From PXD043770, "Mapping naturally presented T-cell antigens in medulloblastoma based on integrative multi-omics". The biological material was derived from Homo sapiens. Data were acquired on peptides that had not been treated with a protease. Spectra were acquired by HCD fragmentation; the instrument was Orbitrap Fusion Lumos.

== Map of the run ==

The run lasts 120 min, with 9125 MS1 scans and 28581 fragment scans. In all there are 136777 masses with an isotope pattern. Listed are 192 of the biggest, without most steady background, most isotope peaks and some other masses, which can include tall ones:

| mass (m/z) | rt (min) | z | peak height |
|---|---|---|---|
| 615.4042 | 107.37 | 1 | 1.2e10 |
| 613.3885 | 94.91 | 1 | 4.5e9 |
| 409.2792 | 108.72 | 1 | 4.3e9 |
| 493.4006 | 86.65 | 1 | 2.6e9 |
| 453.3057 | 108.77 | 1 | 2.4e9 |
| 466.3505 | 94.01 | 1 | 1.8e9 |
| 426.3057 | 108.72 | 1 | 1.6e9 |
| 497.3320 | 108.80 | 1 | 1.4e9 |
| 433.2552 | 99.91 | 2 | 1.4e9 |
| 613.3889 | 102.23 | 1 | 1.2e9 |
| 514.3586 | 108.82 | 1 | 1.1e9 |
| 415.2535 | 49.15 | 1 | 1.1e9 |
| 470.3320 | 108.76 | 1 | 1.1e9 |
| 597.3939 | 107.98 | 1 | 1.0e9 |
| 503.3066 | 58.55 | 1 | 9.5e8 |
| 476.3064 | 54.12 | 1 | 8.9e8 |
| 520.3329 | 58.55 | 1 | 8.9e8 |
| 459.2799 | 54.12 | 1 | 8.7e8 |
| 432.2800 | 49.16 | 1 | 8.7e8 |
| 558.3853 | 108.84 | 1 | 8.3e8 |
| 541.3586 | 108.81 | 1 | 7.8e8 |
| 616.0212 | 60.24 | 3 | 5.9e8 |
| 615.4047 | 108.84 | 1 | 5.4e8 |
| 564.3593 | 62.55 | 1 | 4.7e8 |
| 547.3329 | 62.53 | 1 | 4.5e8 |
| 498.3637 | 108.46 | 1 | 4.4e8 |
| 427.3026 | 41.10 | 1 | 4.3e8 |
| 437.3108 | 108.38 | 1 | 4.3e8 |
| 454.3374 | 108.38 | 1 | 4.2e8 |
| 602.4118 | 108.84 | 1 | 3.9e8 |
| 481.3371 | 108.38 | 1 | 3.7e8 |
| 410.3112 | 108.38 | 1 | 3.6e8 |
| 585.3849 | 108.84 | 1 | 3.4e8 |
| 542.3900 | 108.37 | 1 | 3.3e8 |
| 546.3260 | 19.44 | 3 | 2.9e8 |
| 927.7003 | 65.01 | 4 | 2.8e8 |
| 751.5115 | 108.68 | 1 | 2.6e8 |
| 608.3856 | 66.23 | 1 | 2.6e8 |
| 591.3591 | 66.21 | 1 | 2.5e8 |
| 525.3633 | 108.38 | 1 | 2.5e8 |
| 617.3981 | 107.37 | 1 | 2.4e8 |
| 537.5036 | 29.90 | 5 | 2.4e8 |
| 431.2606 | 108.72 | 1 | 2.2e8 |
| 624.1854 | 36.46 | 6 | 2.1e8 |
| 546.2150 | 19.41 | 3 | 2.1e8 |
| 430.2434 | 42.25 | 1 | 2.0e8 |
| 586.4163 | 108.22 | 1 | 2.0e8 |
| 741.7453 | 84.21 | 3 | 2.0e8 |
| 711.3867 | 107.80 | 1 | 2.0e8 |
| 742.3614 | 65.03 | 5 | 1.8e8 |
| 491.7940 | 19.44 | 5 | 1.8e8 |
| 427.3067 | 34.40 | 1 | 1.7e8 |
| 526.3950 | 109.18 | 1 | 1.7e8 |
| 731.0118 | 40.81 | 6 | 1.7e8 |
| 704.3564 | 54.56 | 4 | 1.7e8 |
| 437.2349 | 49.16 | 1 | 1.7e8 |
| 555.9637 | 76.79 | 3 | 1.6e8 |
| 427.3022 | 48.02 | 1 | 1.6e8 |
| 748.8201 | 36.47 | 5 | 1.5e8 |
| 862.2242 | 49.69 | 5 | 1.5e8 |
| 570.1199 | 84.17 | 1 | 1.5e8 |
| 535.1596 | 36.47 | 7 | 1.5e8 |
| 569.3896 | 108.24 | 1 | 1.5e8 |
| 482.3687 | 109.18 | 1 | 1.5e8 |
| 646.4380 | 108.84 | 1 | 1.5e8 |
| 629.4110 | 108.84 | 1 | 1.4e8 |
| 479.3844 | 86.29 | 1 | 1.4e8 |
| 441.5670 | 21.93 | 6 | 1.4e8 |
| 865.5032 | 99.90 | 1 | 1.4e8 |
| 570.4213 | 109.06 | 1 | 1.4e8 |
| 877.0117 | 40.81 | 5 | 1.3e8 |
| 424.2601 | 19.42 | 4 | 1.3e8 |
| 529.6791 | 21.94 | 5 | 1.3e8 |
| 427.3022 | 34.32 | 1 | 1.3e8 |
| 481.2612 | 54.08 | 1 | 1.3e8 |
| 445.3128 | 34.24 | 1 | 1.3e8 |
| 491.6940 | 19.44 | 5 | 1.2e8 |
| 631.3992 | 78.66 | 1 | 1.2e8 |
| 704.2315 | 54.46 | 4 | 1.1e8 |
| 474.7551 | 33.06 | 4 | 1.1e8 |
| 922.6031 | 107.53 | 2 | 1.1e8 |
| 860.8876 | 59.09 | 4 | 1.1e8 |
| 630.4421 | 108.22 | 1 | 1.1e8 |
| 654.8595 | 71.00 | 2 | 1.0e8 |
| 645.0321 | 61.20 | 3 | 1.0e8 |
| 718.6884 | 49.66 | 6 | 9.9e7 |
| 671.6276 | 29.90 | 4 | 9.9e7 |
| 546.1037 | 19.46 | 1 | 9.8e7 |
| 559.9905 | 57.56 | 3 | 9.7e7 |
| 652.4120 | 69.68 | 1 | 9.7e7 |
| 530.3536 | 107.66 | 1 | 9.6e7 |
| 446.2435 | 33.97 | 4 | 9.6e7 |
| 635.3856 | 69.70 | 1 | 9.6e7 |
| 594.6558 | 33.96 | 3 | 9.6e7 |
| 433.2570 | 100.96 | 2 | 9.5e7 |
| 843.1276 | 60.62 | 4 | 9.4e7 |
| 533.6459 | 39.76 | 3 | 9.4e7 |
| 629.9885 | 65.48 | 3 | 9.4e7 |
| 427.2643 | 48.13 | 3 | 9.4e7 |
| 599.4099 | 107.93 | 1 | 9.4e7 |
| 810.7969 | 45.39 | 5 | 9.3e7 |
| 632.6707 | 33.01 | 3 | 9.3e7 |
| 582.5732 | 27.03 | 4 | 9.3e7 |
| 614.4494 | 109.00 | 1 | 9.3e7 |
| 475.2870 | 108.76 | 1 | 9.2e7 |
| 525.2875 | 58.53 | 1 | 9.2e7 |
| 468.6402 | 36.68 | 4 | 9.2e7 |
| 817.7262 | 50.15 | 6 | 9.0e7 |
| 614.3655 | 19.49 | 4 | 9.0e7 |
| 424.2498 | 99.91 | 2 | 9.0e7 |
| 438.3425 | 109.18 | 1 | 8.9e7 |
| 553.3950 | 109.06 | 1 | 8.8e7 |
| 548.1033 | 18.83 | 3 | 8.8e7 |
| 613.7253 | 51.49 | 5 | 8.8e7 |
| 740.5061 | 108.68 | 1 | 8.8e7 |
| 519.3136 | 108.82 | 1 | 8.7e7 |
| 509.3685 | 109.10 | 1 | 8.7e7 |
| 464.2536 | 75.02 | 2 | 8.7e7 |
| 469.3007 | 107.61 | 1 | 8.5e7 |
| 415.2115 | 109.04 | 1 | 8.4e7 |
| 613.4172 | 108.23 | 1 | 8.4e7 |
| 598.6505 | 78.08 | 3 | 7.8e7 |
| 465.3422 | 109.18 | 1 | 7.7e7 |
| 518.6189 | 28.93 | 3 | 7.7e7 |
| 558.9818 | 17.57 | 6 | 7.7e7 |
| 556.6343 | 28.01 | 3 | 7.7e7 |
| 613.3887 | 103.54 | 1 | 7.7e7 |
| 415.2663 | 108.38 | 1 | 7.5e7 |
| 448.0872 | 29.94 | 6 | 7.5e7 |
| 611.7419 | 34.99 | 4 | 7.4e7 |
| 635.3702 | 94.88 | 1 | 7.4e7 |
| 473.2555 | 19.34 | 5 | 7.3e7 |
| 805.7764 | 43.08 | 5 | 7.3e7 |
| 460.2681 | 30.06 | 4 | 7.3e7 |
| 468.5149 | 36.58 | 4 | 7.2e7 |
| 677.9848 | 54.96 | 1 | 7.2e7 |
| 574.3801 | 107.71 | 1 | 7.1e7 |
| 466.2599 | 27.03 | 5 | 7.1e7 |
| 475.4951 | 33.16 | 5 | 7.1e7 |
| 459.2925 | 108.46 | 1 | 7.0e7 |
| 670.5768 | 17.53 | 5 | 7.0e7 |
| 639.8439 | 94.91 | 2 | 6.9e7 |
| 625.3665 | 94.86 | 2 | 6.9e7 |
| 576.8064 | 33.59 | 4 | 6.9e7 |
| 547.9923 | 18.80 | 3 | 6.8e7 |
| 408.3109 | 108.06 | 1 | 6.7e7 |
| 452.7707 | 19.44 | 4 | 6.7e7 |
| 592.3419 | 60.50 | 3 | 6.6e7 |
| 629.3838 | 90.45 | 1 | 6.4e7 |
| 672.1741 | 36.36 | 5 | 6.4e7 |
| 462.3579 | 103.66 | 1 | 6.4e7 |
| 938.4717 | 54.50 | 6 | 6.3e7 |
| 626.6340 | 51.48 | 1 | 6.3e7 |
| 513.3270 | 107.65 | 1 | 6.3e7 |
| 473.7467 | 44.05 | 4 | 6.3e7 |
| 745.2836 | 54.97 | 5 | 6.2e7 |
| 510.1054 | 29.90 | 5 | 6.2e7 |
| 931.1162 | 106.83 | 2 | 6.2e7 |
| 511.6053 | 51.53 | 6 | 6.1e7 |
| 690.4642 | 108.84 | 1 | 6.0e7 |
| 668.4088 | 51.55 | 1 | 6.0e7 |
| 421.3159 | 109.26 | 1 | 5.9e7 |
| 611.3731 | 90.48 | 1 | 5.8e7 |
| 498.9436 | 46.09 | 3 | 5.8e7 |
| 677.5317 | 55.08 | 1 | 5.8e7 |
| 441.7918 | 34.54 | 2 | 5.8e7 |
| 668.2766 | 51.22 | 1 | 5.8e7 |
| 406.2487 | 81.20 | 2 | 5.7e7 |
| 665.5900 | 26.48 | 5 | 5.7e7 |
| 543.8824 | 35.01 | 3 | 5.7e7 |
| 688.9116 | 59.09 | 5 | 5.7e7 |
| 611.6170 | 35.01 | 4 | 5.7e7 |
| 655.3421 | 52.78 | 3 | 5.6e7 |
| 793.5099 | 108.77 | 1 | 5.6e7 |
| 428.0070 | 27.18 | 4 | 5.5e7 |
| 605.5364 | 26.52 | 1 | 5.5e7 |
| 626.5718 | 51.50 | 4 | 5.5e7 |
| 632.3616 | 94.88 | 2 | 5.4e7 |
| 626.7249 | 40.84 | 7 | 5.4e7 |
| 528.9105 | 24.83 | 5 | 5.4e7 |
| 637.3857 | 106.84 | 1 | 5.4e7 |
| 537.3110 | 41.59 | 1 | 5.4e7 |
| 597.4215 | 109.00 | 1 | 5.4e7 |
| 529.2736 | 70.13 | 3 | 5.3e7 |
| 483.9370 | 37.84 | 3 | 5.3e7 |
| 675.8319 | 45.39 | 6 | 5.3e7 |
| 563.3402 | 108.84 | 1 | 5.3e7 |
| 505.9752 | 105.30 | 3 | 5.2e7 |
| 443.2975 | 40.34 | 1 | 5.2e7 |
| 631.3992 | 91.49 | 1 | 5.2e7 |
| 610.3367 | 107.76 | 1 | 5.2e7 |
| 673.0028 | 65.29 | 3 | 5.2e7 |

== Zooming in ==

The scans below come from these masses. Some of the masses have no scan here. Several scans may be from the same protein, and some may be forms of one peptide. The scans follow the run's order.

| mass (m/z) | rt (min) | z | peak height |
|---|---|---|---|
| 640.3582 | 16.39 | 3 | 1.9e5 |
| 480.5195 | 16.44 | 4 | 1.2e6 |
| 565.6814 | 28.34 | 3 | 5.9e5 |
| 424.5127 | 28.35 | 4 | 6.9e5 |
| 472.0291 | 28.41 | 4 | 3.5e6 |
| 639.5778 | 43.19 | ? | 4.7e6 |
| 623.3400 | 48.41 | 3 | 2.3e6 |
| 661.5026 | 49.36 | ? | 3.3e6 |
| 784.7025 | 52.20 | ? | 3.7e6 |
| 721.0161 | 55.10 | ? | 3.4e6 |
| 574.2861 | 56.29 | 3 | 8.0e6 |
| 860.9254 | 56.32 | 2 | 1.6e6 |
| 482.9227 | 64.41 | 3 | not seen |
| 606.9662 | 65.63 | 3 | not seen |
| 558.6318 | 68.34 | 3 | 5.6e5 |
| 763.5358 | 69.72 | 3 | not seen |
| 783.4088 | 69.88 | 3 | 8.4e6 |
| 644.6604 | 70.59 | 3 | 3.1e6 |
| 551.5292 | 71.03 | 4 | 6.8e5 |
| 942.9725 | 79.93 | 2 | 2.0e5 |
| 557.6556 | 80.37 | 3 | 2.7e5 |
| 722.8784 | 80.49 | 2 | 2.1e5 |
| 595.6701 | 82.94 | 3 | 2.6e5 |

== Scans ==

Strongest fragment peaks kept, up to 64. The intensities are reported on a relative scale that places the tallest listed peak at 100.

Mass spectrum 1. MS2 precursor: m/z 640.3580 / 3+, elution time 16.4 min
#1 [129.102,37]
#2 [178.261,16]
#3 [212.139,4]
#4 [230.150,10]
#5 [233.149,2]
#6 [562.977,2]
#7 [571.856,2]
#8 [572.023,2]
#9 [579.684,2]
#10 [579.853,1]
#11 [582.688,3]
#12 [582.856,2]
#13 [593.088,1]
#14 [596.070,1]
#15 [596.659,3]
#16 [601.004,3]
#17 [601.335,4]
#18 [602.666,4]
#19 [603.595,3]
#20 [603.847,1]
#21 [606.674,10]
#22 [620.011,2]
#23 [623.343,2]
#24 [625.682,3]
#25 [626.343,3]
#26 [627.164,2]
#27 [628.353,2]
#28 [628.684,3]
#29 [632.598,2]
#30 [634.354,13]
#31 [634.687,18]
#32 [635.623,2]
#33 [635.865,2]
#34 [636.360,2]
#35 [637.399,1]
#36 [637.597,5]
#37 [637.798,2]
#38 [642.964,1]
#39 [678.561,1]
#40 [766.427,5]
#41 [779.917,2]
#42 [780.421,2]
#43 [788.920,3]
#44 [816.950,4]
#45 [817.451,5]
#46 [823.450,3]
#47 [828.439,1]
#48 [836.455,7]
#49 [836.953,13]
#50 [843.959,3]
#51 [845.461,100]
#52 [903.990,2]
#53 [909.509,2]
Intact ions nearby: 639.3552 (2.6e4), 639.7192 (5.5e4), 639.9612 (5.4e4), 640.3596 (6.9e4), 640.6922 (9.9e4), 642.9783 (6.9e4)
Hits:
1) TKGTSSFGKRRNKTHTL: fairly confident, 90%
Annotated peaks: {"212.14": "b2-H2O", "230.15": "b2", "233.15": "y2", "606.67": "y16+++", "634.35": "p-H2O+++", "634.69": "p-NH3+++", "766.43": "y13++", "816.95": "y14++", "817.45": "y14++ M+1", "836.46": "y15-H2O++", "836.95": "y15-NH3++", "843.96": "b15++", "845.46": "y15++", "909.51": "y16++"}

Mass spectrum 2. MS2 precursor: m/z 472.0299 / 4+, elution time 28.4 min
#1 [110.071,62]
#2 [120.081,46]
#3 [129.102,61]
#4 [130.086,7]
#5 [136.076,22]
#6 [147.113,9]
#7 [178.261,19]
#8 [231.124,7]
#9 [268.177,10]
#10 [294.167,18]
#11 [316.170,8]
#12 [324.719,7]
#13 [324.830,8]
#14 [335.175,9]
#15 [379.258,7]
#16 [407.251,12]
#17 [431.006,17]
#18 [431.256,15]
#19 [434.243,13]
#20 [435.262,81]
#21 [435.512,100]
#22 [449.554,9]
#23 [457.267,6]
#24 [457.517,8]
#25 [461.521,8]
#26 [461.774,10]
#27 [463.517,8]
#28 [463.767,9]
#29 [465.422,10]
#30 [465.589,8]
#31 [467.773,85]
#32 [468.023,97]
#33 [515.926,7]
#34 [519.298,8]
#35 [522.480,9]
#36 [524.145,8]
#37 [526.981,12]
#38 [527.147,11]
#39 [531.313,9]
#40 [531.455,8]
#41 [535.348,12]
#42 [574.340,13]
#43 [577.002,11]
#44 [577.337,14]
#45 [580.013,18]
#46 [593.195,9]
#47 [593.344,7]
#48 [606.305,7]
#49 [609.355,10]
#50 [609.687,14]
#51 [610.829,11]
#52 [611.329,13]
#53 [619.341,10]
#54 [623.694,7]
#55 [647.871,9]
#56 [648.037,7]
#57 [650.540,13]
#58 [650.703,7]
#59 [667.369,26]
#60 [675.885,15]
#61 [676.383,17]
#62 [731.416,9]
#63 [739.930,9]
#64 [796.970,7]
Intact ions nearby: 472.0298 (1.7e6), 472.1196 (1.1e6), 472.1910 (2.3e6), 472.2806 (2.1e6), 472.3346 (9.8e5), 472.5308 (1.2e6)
Hits:
1) RHLKIVYRRFRHGF: fairly confident, 90%
Annotated peaks: {"110.07": "imm(H)", "120.08": "imm(F)", "136.08": "imm(Y)", "268.18": "b4++", "294.17": "b2", "324.72": "b5++", "379.26": "a3", "407.25": "b3", "467.77": "p-NH3++++", "468.02": "p-NH3++++ M+1", "531.31": "y12+++", "535.35": "b4", "577.00": "y13+++", "577.34": "y13+++ M+1", "610.83": "y9-NH3++", "611.33": "y9-NH3++ M+1", "619.34": "y9++", "667.37": "y10-NH3++", "675.89": "y10++", "676.38": "y10++ M+1", "731.42": "y11-NH3++", "739.93": "y11++"}

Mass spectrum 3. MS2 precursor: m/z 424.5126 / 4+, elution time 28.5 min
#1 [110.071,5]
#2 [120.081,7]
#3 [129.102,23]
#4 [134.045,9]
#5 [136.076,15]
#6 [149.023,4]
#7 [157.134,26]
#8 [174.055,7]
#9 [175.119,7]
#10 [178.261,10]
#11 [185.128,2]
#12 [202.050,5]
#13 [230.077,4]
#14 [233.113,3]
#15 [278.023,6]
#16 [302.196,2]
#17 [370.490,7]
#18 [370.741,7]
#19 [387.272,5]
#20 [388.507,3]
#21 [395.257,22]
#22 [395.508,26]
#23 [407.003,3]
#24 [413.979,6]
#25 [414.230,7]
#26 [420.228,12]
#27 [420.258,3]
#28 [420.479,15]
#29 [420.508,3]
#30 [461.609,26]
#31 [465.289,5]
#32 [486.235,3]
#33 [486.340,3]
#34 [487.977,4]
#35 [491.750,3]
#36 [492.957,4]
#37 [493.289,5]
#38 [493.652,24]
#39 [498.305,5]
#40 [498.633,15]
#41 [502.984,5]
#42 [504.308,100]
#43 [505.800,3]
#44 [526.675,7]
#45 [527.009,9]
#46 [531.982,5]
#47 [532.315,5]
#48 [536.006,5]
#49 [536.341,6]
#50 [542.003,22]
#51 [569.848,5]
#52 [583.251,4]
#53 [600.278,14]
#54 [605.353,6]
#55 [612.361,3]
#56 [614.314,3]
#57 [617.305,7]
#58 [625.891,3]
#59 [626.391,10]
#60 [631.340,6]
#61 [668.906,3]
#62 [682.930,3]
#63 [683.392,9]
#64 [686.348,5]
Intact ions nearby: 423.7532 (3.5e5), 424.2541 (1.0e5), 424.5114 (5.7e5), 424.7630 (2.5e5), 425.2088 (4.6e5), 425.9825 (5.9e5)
Hits:
1) AIKGVGRRYAHVVLR: fairly confident, 90%
Annotated peaks: {"110.07": "imm(H)", "136.08": "imm(Y)", "157.13": "a2", "175.12": "y1", "185.13": "b2", "387.27": "y3", "420.26": "p-NH3++++", "420.51": "p-NH3++++ M+1", "461.61": "y12+++", "486.34": "y4", "504.31": "y13+++", "542.00": "y14+++", "605.35": "b11++", "683.39": "y12-NH3++"}

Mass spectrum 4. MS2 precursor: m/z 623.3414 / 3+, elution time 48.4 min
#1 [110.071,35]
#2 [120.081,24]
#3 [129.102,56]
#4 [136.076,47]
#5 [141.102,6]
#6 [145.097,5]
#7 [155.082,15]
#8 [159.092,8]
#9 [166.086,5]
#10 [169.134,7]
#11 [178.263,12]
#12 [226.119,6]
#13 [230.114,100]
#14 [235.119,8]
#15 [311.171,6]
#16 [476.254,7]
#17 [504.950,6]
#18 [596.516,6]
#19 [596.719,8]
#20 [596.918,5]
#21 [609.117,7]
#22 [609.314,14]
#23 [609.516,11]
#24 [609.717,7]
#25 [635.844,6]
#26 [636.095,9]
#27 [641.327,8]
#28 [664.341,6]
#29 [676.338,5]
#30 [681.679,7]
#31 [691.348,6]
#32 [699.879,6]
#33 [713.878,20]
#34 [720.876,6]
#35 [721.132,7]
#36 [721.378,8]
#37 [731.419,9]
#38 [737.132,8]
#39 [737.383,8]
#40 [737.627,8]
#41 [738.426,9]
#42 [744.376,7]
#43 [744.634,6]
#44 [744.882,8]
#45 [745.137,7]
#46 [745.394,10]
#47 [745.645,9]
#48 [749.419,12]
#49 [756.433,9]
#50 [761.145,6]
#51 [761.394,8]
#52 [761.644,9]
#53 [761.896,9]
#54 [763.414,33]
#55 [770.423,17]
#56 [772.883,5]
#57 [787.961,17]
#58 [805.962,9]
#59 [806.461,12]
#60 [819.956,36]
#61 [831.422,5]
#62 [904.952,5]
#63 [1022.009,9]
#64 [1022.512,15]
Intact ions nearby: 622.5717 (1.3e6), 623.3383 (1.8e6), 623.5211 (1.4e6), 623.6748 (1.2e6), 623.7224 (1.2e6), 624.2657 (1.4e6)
Hits:
1) VPGGVKTIEANGRM[Oxidation]VIPGG: fairly confident, 90%
Annotated peaks: {"169.13": "a2", "230.11": "y3", "311.17": "b4", "713.88": "b14++", "720.88": "y14-H2O++", "721.38": "y14-NH3++", "738.43": "y8-CH4SO", "745.39": "y7", "763.41": "b15++", "770.42": "y15-H2O++", "819.96": "b16++"}

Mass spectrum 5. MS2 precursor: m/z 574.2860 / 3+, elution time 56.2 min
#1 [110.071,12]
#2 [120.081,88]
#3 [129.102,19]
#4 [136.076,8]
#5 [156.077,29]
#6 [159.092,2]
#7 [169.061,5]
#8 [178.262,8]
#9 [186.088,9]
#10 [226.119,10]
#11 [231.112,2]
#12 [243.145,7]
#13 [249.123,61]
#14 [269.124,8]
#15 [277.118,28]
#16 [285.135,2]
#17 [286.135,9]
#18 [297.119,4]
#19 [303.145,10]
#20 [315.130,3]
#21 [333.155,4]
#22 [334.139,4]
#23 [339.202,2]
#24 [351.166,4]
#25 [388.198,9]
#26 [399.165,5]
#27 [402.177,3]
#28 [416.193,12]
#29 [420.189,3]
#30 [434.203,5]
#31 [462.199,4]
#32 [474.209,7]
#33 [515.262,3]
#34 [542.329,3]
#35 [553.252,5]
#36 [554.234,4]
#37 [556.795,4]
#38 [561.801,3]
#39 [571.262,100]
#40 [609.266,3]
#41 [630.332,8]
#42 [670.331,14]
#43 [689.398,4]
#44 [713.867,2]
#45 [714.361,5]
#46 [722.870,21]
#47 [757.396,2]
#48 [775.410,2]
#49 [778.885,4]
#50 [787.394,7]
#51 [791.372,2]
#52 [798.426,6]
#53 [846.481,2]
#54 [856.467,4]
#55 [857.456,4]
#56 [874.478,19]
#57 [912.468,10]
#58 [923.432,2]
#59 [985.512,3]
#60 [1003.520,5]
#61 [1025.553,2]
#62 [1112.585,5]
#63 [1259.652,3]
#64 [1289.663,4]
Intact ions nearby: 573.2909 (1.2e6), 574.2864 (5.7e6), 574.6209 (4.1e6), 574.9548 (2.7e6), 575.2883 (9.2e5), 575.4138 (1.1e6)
Hits:
1) FEGQFSINKVPGNFH: confident, 99%
Annotated peaks: {"110.07": "imm(H)", "120.08": "imm(F)", "156.08": "y1", "186.09": "GQ internal", "243.15": "NK internal", "249.12": "a2", "269.12": "PGN internal", "277.12": "b2", "285.14": "y2-H2O", "286.14": "y5++", "297.12": "EGQ-H2O internal", "303.15": "y2", "315.13": "EGQ internal", "333.16": "GQF internal", "334.14": "b3", "416.19": "PGNF internal", "420.19": "GQFS internal", "434.20": "a4", "462.20": "b4", "474.21": "y4", "554.23": "y5-NH3", "556.80": "y10++", "571.26": "y5", "609.27": "b5", "630.33": "y11++", "670.33": "y6", "713.87": "y13-H2O++", "714.36": "y13-NH3++", "722.87": "y13++", "778.89": "y14-NH3++", "787.39": "y14++", "791.37": "b7-H2O", "798.43": "y7", "912.47": "y8", "923.43": "b8", "1025.55": "y9", "1112.59": "y10", "1259.65": "y11"}

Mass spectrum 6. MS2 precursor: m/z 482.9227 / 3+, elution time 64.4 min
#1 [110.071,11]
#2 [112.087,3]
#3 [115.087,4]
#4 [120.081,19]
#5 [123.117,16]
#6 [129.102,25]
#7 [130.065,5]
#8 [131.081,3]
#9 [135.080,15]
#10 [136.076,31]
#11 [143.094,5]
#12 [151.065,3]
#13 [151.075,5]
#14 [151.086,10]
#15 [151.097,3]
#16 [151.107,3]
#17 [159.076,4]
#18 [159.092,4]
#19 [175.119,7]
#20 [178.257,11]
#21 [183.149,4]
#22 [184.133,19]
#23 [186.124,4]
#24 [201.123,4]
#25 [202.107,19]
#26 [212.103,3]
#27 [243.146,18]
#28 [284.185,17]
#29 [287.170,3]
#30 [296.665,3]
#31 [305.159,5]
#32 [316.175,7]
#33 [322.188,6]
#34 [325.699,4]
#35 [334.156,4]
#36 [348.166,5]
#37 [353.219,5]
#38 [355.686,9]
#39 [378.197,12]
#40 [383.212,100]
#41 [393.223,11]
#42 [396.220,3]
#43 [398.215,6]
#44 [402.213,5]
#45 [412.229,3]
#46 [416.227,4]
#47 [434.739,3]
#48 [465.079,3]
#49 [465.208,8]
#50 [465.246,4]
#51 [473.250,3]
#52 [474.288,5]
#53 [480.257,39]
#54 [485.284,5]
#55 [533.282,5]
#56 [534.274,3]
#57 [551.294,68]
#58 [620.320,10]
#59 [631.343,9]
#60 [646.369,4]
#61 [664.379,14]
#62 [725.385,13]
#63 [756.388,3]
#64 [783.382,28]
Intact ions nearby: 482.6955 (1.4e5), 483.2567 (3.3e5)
Hits:
1) TGKWFYIASAFR: confident, 99%
Annotated peaks: {"112.09": "imm(R-NH3)", "120.08": "imm(F)", "131.08": "a2", "136.08": "imm(Y)", "159.08": "b2", "159.09": "imm(W)", "175.12": "y1", "287.17": "b3", "305.16": "y2-NH3", "322.19": "y2", "393.22": "y3", "473.25": "b4", "480.26": "y4", "533.28": "y5-H2O", "551.29": "y5", "620.32": "b5", "646.37": "y6-H2O", "664.38": "y6", "783.38": "b6"}

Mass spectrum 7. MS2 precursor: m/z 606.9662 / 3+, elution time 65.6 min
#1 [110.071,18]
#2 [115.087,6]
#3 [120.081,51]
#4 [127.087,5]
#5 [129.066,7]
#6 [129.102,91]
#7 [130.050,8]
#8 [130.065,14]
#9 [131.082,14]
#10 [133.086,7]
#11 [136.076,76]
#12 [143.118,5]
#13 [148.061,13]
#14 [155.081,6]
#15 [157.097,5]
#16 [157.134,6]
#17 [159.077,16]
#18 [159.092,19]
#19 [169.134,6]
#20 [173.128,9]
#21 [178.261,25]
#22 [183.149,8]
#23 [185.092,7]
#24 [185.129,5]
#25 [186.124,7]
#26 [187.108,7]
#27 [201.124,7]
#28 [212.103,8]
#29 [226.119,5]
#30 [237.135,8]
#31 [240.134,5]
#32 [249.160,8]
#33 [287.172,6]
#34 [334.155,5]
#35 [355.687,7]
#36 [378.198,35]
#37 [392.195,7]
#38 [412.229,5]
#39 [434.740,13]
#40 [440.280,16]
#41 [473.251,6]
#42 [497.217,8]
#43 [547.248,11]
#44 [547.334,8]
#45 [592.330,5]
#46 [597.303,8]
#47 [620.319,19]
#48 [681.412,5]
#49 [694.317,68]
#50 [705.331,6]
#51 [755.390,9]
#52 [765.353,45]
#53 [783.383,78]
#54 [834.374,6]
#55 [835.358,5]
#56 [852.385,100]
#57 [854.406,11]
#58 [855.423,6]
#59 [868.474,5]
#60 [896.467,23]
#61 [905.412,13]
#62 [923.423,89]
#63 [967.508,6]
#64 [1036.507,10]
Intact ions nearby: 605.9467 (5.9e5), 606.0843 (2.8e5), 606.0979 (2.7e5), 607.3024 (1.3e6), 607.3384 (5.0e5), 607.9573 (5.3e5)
Relative to scan 6, this peptide measures about 372.13 Da heavier. Recurring here: that scan's b2, b3, b4, b5 and b6. Shifted by that mass: scan 6's y1 to 547.25 (y4 here), y2 to 694.32 (y5 here), y3 to 765.35 (y6 here), y4 to 852.39 (y7 here), y5 to 923.42 (y8 here).
Hits:
1) TGKWFYIASAFRNEE: confident, 99%
Annotated peaks: {"120.08": "imm(F)", "130.05": "y1-H2O", "131.08": "a2", "136.08": "imm(Y)", "148.06": "y1", "157.13": "IA-CO internal", "159.08": "b2", "159.09": "imm(W)", "185.13": "IA internal", "186.12": "GK internal", "287.17": "b3", "334.16": "WF internal", "392.20": "b6++", "473.25": "b4", "497.22": "WFY internal", "547.25": "y4", "620.32": "b5", "694.32": "y5", "755.39": "a6", "765.35": "y6", "783.38": "b6", "834.37": "y7-H2O", "835.36": "y7-NH3", "852.39": "y7", "868.47": "a7", "896.47": "b7", "905.41": "y8-H2O", "923.42": "y8", "967.51": "b8", "1036.51": "y9"}

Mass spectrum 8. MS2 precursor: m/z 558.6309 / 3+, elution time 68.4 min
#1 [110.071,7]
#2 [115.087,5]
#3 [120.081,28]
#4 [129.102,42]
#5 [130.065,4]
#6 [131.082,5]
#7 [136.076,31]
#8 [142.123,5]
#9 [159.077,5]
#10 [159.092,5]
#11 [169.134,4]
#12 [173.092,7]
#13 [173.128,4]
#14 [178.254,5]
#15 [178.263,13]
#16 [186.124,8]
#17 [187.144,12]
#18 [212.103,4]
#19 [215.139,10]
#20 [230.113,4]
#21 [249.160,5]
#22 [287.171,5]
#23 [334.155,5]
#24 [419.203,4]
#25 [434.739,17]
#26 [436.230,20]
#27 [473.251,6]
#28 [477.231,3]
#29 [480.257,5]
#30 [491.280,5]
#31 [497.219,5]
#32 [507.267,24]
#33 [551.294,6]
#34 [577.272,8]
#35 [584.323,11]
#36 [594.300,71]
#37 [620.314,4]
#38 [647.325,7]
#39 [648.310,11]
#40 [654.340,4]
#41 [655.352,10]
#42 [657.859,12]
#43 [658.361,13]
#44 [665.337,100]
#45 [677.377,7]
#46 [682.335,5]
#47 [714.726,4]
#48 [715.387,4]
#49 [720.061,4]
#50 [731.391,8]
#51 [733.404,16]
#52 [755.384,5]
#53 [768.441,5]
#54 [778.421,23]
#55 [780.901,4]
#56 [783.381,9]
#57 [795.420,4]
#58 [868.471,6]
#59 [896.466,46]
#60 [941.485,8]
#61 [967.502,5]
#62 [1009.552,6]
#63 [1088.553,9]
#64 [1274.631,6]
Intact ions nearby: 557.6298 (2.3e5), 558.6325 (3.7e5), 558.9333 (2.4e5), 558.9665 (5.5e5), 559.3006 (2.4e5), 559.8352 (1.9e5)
Hits:
1) ITGKWFYIASAFRN: confident, 99%
Annotated peaks: {"120.08": "imm(F)", "131.08": "TG-CO internal", "136.08": "imm(Y)", "159.08": "TG internal", "159.09": "imm(W)", "186.12": "GK internal", "187.14": "a2", "212.10": "ASA-H2O internal", "215.14": "b2", "230.11": "ASA internal", "287.17": "TGK internal", "334.16": "WF internal", "419.20": "y3-NH3", "436.23": "y3", "473.25": "TGKW internal", "497.22": "WFY internal", "507.27": "y4", "577.27": "y5-NH3", "594.30": "y5", "647.33": "y6-H2O", "648.31": "y6-NH3", "665.34": "y6", "715.39": "b6-H2O", "733.40": "b6", "778.42": "y7", "780.90": "y13++", "868.47": "a7", "896.47": "b7", "941.49": "y8", "1009.55": "b8", "1088.55": "y9", "1274.63": "y10"}

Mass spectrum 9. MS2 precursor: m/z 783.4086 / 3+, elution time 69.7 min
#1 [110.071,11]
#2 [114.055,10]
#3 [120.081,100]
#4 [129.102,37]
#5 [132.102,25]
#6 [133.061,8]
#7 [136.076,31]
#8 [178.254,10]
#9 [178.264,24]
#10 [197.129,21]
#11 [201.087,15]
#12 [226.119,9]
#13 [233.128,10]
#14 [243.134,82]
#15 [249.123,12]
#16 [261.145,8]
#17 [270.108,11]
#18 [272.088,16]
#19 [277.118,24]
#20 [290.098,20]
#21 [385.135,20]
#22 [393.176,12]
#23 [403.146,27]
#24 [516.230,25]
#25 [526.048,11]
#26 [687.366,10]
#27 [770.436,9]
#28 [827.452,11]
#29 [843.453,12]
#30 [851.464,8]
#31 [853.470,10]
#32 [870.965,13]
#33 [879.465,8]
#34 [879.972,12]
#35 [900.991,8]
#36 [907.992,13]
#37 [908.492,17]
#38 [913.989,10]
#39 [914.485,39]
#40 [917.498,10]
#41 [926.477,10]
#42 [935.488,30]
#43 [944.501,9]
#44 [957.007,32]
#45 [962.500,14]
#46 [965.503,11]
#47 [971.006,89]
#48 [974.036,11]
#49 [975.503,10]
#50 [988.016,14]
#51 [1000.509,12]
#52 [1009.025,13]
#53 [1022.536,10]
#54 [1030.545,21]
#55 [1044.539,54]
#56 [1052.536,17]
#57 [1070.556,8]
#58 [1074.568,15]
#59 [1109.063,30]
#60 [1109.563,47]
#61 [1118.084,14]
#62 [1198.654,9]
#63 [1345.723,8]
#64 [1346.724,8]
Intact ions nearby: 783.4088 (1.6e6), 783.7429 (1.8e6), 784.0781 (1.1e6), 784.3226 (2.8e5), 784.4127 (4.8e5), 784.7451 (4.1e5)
Hits:
1) [Acetyl]-ASSDIQVKELEKRASGQAFEL: fairly confident, 90%
Annotated peaks: {"114.06": "b1", "120.08": "imm(F)", "132.10": "y1", "201.09": "b2", "243.13": "y2-H2O", "249.12": "FE-CO internal", "261.15": "y2", "270.11": "b3-H2O", "272.09": "SSD-H2O internal", "277.12": "FE internal", "290.10": "SSD internal", "385.14": "b4-H2O", "403.15": "b4", "516.23": "b5", "907.99": "y16-H2O++", "908.49": "y16-NH3++", "926.48": "b17-H2O++", "935.49": "b17++", "962.50": "b18-NH3++", "971.01": "b18++", "1022.54": "y18-NH3++", "1044.54": "b19++", "1074.57": "y19++", "1109.06": "b20++", "1109.56": "y20-NH3++", "1118.08": "y20++"}

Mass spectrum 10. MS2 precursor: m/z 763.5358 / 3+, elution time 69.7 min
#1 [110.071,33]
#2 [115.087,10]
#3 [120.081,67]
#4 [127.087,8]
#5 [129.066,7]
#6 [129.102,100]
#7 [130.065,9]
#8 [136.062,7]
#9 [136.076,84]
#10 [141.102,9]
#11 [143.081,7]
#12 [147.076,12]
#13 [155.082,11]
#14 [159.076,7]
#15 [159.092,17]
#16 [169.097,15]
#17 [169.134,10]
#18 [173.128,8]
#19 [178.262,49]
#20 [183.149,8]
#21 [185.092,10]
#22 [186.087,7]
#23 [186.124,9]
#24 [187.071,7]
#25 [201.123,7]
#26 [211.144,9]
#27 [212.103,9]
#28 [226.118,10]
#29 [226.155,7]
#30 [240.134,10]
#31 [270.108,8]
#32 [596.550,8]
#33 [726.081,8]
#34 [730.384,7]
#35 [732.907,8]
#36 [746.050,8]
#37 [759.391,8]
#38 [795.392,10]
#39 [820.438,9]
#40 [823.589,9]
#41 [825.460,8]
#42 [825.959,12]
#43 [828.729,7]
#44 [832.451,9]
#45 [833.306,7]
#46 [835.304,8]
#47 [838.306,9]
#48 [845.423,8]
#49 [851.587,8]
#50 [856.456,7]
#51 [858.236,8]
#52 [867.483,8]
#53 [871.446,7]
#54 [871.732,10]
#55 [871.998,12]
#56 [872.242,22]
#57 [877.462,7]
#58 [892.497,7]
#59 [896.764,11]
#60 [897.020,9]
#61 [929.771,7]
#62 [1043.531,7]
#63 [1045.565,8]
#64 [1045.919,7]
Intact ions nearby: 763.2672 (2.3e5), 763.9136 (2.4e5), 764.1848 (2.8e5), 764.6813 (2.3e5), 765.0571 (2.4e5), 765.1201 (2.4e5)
Hits: unknown

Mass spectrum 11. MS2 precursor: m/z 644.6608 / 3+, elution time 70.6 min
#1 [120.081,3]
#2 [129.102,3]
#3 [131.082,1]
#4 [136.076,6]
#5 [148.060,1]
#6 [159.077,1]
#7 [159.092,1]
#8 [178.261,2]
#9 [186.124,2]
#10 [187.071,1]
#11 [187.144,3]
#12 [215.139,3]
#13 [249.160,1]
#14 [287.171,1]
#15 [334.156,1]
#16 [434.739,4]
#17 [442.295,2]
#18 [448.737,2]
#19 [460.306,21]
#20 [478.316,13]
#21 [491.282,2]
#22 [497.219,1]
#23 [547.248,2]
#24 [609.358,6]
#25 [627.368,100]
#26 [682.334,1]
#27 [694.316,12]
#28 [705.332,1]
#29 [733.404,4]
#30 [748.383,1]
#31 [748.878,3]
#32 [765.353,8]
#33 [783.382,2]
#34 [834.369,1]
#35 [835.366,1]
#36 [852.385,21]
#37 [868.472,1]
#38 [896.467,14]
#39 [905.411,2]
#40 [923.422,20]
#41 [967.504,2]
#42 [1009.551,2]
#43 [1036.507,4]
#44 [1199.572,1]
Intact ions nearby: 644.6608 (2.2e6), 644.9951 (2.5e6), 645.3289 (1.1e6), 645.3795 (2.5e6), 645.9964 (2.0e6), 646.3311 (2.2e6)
Relative to scan 7, this peptide measures about 113.08 Da heavier. Shared peaks include that scan's y1, y4, y5, y6, y7, y8 and y9. Moved by the same mass, divided by the ion's charge: scan 7's b5 to 733.40 (b6 here), b6 to 896.47 (b7 here), b6++ to 448.74 (b7++ here), b7 to 1009.55 (b8 here).
Hits:
1) ITGKWFYIASAFRNEE: confident, 99%
Annotated peaks: {"120.08": "imm(F)", "136.08": "imm(Y)", "148.06": "y1", "159.09": "imm(W)", "187.14": "a2", "215.14": "b2", "287.17": "TGK internal", "448.74": "b7++", "497.22": "WFY internal", "547.25": "y4", "694.32": "y5", "733.40": "b6", "765.35": "y6", "834.37": "y7-H2O", "835.37": "y7-NH3", "852.39": "y7", "868.47": "a7", "896.47": "b7", "905.41": "y8-H2O", "923.42": "y8", "1009.55": "b8", "1036.51": "y9", "1199.57": "y10"}

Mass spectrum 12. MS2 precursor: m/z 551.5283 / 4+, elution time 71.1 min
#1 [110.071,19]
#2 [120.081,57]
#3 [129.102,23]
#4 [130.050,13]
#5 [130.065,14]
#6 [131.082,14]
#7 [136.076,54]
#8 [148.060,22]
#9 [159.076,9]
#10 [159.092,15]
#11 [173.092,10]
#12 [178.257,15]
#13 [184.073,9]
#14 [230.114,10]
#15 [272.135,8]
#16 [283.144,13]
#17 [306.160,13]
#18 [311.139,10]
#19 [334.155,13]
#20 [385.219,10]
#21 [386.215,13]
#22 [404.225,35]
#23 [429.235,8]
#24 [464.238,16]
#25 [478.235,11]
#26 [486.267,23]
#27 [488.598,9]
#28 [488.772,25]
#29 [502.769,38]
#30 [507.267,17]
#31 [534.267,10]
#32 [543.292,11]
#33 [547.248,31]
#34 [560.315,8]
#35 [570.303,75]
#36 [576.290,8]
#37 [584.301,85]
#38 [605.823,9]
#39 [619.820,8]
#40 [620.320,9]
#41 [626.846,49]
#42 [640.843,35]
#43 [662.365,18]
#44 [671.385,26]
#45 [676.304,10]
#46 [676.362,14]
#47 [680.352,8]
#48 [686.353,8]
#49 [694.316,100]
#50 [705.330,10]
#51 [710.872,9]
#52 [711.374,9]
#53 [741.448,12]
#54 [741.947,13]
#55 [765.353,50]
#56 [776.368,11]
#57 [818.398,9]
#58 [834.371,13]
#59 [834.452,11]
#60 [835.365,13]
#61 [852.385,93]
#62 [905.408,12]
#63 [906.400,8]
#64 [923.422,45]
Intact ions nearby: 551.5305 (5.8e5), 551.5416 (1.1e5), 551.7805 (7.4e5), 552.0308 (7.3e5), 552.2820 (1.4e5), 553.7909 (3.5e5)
Compared with scan 11, the neutral mass is about 271.12 Da heavier. Recurring here: that scan's y1, y4, y5, y6, y7 and y8. Shifted by that mass, divided by the ion's charge: scan 11's b2 to 486.27 (b4 here), b7++ to 584.30 (b9++ here).
Hits:
1) DRITGKWFYIASAFRNEE: confident, 99%
Annotated peaks: {"120.08": "imm(F)", "130.05": "y1-H2O", "131.08": "TG-CO internal", "136.08": "imm(Y)", "148.06": "y1", "159.08": "TG internal", "159.09": "imm(W)", "230.11": "ASA internal", "272.14": "b2", "283.14": "FY-CO internal", "306.16": "WF-CO internal", "311.14": "FY internal", "334.16": "WF internal", "385.22": "b3", "429.24": "b7++", "486.27": "b4", "502.77": "b8++", "543.29": "b5", "547.25": "y4", "584.30": "b9++", "640.84": "b10++", "671.39": "b6", "676.30": "y5-H2O", "676.36": "b11++", "694.32": "y5", "710.87": "b12-H2O++", "711.37": "b12-H2O++ M+1", "765.35": "y6", "834.37": "y7-H2O", "835.37": "y7-NH3", "852.39": "y7", "905.41": "y8-H2O", "906.40": "y8-NH3", "923.42": "y8"}

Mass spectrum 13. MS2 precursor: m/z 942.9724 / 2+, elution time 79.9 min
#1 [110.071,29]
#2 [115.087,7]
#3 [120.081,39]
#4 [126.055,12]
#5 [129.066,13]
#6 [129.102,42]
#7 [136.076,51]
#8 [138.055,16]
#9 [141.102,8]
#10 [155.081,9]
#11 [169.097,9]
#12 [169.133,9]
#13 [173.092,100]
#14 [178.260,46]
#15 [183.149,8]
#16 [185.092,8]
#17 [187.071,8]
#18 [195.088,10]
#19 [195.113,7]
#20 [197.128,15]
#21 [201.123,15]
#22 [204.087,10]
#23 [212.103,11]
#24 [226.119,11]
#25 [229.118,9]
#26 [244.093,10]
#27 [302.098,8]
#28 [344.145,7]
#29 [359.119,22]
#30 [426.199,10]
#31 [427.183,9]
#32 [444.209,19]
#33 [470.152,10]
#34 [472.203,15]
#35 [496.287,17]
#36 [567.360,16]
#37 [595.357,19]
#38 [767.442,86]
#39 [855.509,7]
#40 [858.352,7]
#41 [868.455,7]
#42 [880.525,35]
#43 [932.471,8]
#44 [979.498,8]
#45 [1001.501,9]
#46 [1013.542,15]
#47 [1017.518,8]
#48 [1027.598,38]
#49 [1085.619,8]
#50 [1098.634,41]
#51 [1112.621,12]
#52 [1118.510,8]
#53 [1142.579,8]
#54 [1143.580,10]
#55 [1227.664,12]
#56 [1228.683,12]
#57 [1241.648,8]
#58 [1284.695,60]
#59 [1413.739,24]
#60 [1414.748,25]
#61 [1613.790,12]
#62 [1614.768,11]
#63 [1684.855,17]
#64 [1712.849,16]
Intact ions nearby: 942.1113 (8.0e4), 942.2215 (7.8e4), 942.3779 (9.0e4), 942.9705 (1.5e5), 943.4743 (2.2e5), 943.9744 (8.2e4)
Hits:
1) GADDLEGEAFLPLREVPG: confident, 99%
Annotated peaks: {"120.08": "imm(F)", "129.07": "b2", "155.08": "y2-H2O", "169.13": "VP-CO internal", "173.09": "y2", "187.07": "AD internal", "197.13": "VP internal", "201.12": "DL-CO internal", "229.12": "DL internal", "244.09": "b3", "302.10": "ADD internal", "344.15": "DDL internal", "359.12": "b4", "444.21": "a5", "472.20": "b5", "496.29": "PLRE internal", "595.36": "PLREV internal", "767.44": "y7", "858.35": "b9", "880.53": "y8", "1027.60": "y9", "1098.63": "y10", "1118.51": "b11", "1227.66": "y11", "1284.70": "y12", "1413.74": "y13", "1414.75": "y13 M+1", "1613.79": "b15", "1684.86": "a16", "1712.85": "b16"}

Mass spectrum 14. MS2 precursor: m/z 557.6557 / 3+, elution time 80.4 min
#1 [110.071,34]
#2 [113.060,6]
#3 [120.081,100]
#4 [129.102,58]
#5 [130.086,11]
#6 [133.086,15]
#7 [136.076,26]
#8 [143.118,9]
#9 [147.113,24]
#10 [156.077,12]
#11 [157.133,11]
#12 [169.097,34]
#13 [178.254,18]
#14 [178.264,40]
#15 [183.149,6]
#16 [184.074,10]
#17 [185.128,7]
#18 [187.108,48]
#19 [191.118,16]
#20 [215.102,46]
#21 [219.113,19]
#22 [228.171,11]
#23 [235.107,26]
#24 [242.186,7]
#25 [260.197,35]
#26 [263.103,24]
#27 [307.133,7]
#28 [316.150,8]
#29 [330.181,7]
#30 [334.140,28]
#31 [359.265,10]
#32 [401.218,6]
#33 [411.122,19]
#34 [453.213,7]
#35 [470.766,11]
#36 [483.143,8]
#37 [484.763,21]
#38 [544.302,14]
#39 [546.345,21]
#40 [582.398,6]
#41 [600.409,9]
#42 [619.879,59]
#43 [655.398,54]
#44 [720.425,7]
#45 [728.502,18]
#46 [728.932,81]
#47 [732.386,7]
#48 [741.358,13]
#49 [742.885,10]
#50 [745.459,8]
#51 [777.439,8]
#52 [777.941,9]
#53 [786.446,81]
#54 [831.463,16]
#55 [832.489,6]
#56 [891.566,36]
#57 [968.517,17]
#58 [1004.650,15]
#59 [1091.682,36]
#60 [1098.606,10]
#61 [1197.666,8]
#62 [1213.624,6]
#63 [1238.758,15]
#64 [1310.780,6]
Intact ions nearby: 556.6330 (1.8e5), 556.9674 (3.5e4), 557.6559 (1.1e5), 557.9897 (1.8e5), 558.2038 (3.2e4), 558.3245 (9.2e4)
Hits:
1) VDFAFSLYKQLVLK: confident, 99%
Annotated peaks: {"120.08": "imm(F)", "129.10": "y1-H2O", "130.09": "y1-NH3", "136.08": "imm(Y)", "147.11": "y1", "187.11": "a2", "191.12": "FA-CO internal", "215.10": "b2", "219.11": "FA internal", "235.11": "FS internal", "242.19": "y2-H2O", "260.20": "y2", "263.10": "DF internal", "334.14": "DFA internal", "359.27": "y3", "453.21": "FAFS internal", "546.35": "y9++", "600.41": "y5", "619.88": "y10++", "655.40": "y11++", "720.43": "y12-NH3++", "728.50": "y6", "728.93": "y12++", "777.44": "y13-H2O++", "777.94": "y13-H2O++ M+1", "786.45": "y13++", "891.57": "y7", "1004.65": "y8", "1091.68": "y9", "1238.76": "y10"}

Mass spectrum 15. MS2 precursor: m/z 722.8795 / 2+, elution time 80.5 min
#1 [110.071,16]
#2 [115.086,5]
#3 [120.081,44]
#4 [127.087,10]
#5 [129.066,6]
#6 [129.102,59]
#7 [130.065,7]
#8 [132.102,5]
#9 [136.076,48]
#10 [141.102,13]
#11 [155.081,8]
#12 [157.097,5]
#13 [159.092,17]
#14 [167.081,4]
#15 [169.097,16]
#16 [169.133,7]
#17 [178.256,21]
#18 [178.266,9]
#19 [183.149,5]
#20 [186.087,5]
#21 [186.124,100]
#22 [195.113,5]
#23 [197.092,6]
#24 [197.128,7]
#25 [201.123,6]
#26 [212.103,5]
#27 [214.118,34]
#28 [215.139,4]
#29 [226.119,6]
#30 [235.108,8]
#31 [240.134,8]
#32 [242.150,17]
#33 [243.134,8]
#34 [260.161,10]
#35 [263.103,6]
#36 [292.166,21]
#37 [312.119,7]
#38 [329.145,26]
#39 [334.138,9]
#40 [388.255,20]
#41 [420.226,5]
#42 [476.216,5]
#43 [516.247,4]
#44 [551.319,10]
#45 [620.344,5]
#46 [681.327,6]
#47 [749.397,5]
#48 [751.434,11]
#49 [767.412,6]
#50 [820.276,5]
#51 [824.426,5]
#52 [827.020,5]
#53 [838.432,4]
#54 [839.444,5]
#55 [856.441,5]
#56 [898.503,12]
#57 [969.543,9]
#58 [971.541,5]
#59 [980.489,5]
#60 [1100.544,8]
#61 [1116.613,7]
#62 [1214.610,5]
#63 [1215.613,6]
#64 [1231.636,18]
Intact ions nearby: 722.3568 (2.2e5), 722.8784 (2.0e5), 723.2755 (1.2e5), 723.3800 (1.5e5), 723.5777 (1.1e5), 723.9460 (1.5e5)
Hits:
1) NVDFAFSLYKQL: confident, 99%
Annotated peaks: {"120.08": "imm(F)", "132.10": "y1", "136.08": "imm(Y)", "186.12": "a2", "197.09": "b2-NH3", "201.12": "SL internal", "214.12": "b2", "235.11": "FS internal", "242.15": "y2-H2O", "243.13": "y2-NH3", "260.16": "y2", "263.10": "DF internal", "292.17": "YK internal", "312.12": "b3-NH3", "329.15": "b3", "334.14": "DFA internal", "388.26": "y3", "420.23": "YKQ internal", "476.22": "b4", "551.32": "y4", "751.43": "y6", "898.50": "y7", "969.54": "y8", "1116.61": "y9", "1214.61": "y10-NH3", "1215.61": "y10-NH3 M+1", "1231.64": "y10"}

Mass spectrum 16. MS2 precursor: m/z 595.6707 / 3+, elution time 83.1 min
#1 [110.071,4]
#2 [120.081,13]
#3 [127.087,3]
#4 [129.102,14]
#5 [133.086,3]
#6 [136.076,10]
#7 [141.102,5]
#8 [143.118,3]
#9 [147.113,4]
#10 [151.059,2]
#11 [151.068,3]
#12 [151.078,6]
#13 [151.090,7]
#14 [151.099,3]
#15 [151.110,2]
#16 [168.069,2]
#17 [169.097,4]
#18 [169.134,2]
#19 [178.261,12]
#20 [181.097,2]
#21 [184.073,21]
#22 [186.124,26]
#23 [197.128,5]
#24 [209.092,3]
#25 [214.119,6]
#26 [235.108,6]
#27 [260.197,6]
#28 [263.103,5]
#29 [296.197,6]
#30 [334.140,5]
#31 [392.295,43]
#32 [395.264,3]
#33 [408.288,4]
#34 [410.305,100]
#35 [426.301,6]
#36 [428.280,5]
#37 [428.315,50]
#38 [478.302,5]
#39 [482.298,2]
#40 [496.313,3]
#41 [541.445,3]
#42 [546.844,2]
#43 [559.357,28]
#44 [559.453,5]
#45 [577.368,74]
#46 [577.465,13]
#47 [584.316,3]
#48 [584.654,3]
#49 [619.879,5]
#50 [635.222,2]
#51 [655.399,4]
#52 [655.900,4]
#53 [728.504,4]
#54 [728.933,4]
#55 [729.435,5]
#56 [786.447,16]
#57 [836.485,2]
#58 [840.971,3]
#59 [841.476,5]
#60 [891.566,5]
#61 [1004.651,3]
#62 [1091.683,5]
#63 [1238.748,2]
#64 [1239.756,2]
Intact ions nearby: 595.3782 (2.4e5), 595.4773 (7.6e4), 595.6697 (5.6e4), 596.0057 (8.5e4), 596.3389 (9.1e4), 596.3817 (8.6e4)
Relative to scan 14, this peptide measures about 114.04 Da heavier. Recurring here: scan 14's y7, y8, y9, y10, y10++, y11++, y12++ and y13++.
Hits:
1) NVDFAFSLYKQLVLK: confident, 99%
Annotated peaks: {"120.08": "imm(F)", "129.10": "y1-H2O", "136.08": "imm(Y)", "147.11": "y1", "186.12": "a2", "214.12": "b2", "260.20": "y2", "619.88": "y10++", "655.40": "y11++", "655.90": "y11++ M+1", "728.50": "y6", "728.93": "y12++", "729.44": "y12++ M+1", "786.45": "y13++", "891.57": "y7", "1004.65": "y8", "1091.68": "y9", "1238.75": "y10", "1239.76": "y10 M+1"}

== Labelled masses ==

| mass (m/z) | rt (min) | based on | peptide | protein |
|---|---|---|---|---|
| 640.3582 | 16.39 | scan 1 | TKGTSSFGKRRNKTHTL | RPL37 |
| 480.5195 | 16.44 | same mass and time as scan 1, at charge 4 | TKGTSSFGKRRNKTHTL | RPL37 |
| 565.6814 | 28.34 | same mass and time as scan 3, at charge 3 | AIKGVGRRYAHVVLR | RPS18 |
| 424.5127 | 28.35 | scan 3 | AIKGVGRRYAHVVLR | RPS18 |
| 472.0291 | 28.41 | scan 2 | RHLKIVYRRFRHGF | RPL37 |
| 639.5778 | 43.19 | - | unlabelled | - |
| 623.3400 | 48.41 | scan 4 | VPGGVKTIEANGRM[Oxidation]VIPGG | CRMP1 |
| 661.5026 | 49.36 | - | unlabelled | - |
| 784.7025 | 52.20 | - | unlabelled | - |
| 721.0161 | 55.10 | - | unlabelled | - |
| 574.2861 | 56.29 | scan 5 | FEGQFSINKVPGNFH | ERGIC1 |
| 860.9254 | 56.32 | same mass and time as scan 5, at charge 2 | FEGQFSINKVPGNFH | ERGIC1 |
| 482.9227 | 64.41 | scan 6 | TGKWFYIASAFR | ORM1 (or a close relative) |
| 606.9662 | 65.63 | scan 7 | TGKWFYIASAFRNEE | ORM1 (or a close relative) |
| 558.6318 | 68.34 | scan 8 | ITGKWFYIASAFRN | ORM1 (or a close relative) |
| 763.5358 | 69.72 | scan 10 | unlabelled | - |
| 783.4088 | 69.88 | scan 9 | [Acetyl]-ASSDIQVKELEKRASGQAFEL | STMN1 |
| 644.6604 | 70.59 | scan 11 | ITGKWFYIASAFRNEE | ORM1 (or a close relative) |
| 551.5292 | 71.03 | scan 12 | DRITGKWFYIASAFRNEE | ORM1 (or a close relative) |
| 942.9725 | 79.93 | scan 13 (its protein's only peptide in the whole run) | GADDLEGEAFLPLREVPG | UNC13D (rests on one peptide) |
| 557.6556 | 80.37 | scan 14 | VDFAFSLYKQLVLK | SERPINA3 |
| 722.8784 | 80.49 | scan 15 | NVDFAFSLYKQL | SERPINA3 |
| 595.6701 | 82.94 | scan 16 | NVDFAFSLYKQLVLK | SERPINA3 |

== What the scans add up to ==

- Scans 1 and 2: 2 peptides of Large ribosomal subunit protein eL37 (RPL37, P61927). These scans cover residues 2-18 and 65-78 of its 97 residues.
- Scans 6, 7, 8, 11 and 12: 5 peptides of Alpha-1-acid glycoprotein 1 (ORM1, P02763). These scans cover residues 37-54 of its 201 residues. Each could also come from a close relative.
- Scans 14, 15 and 16: 3 peptides of Alpha-1-antichymotrypsin (SERPINA3, P01011). These scans cover residues 53-67 of its 423 residues.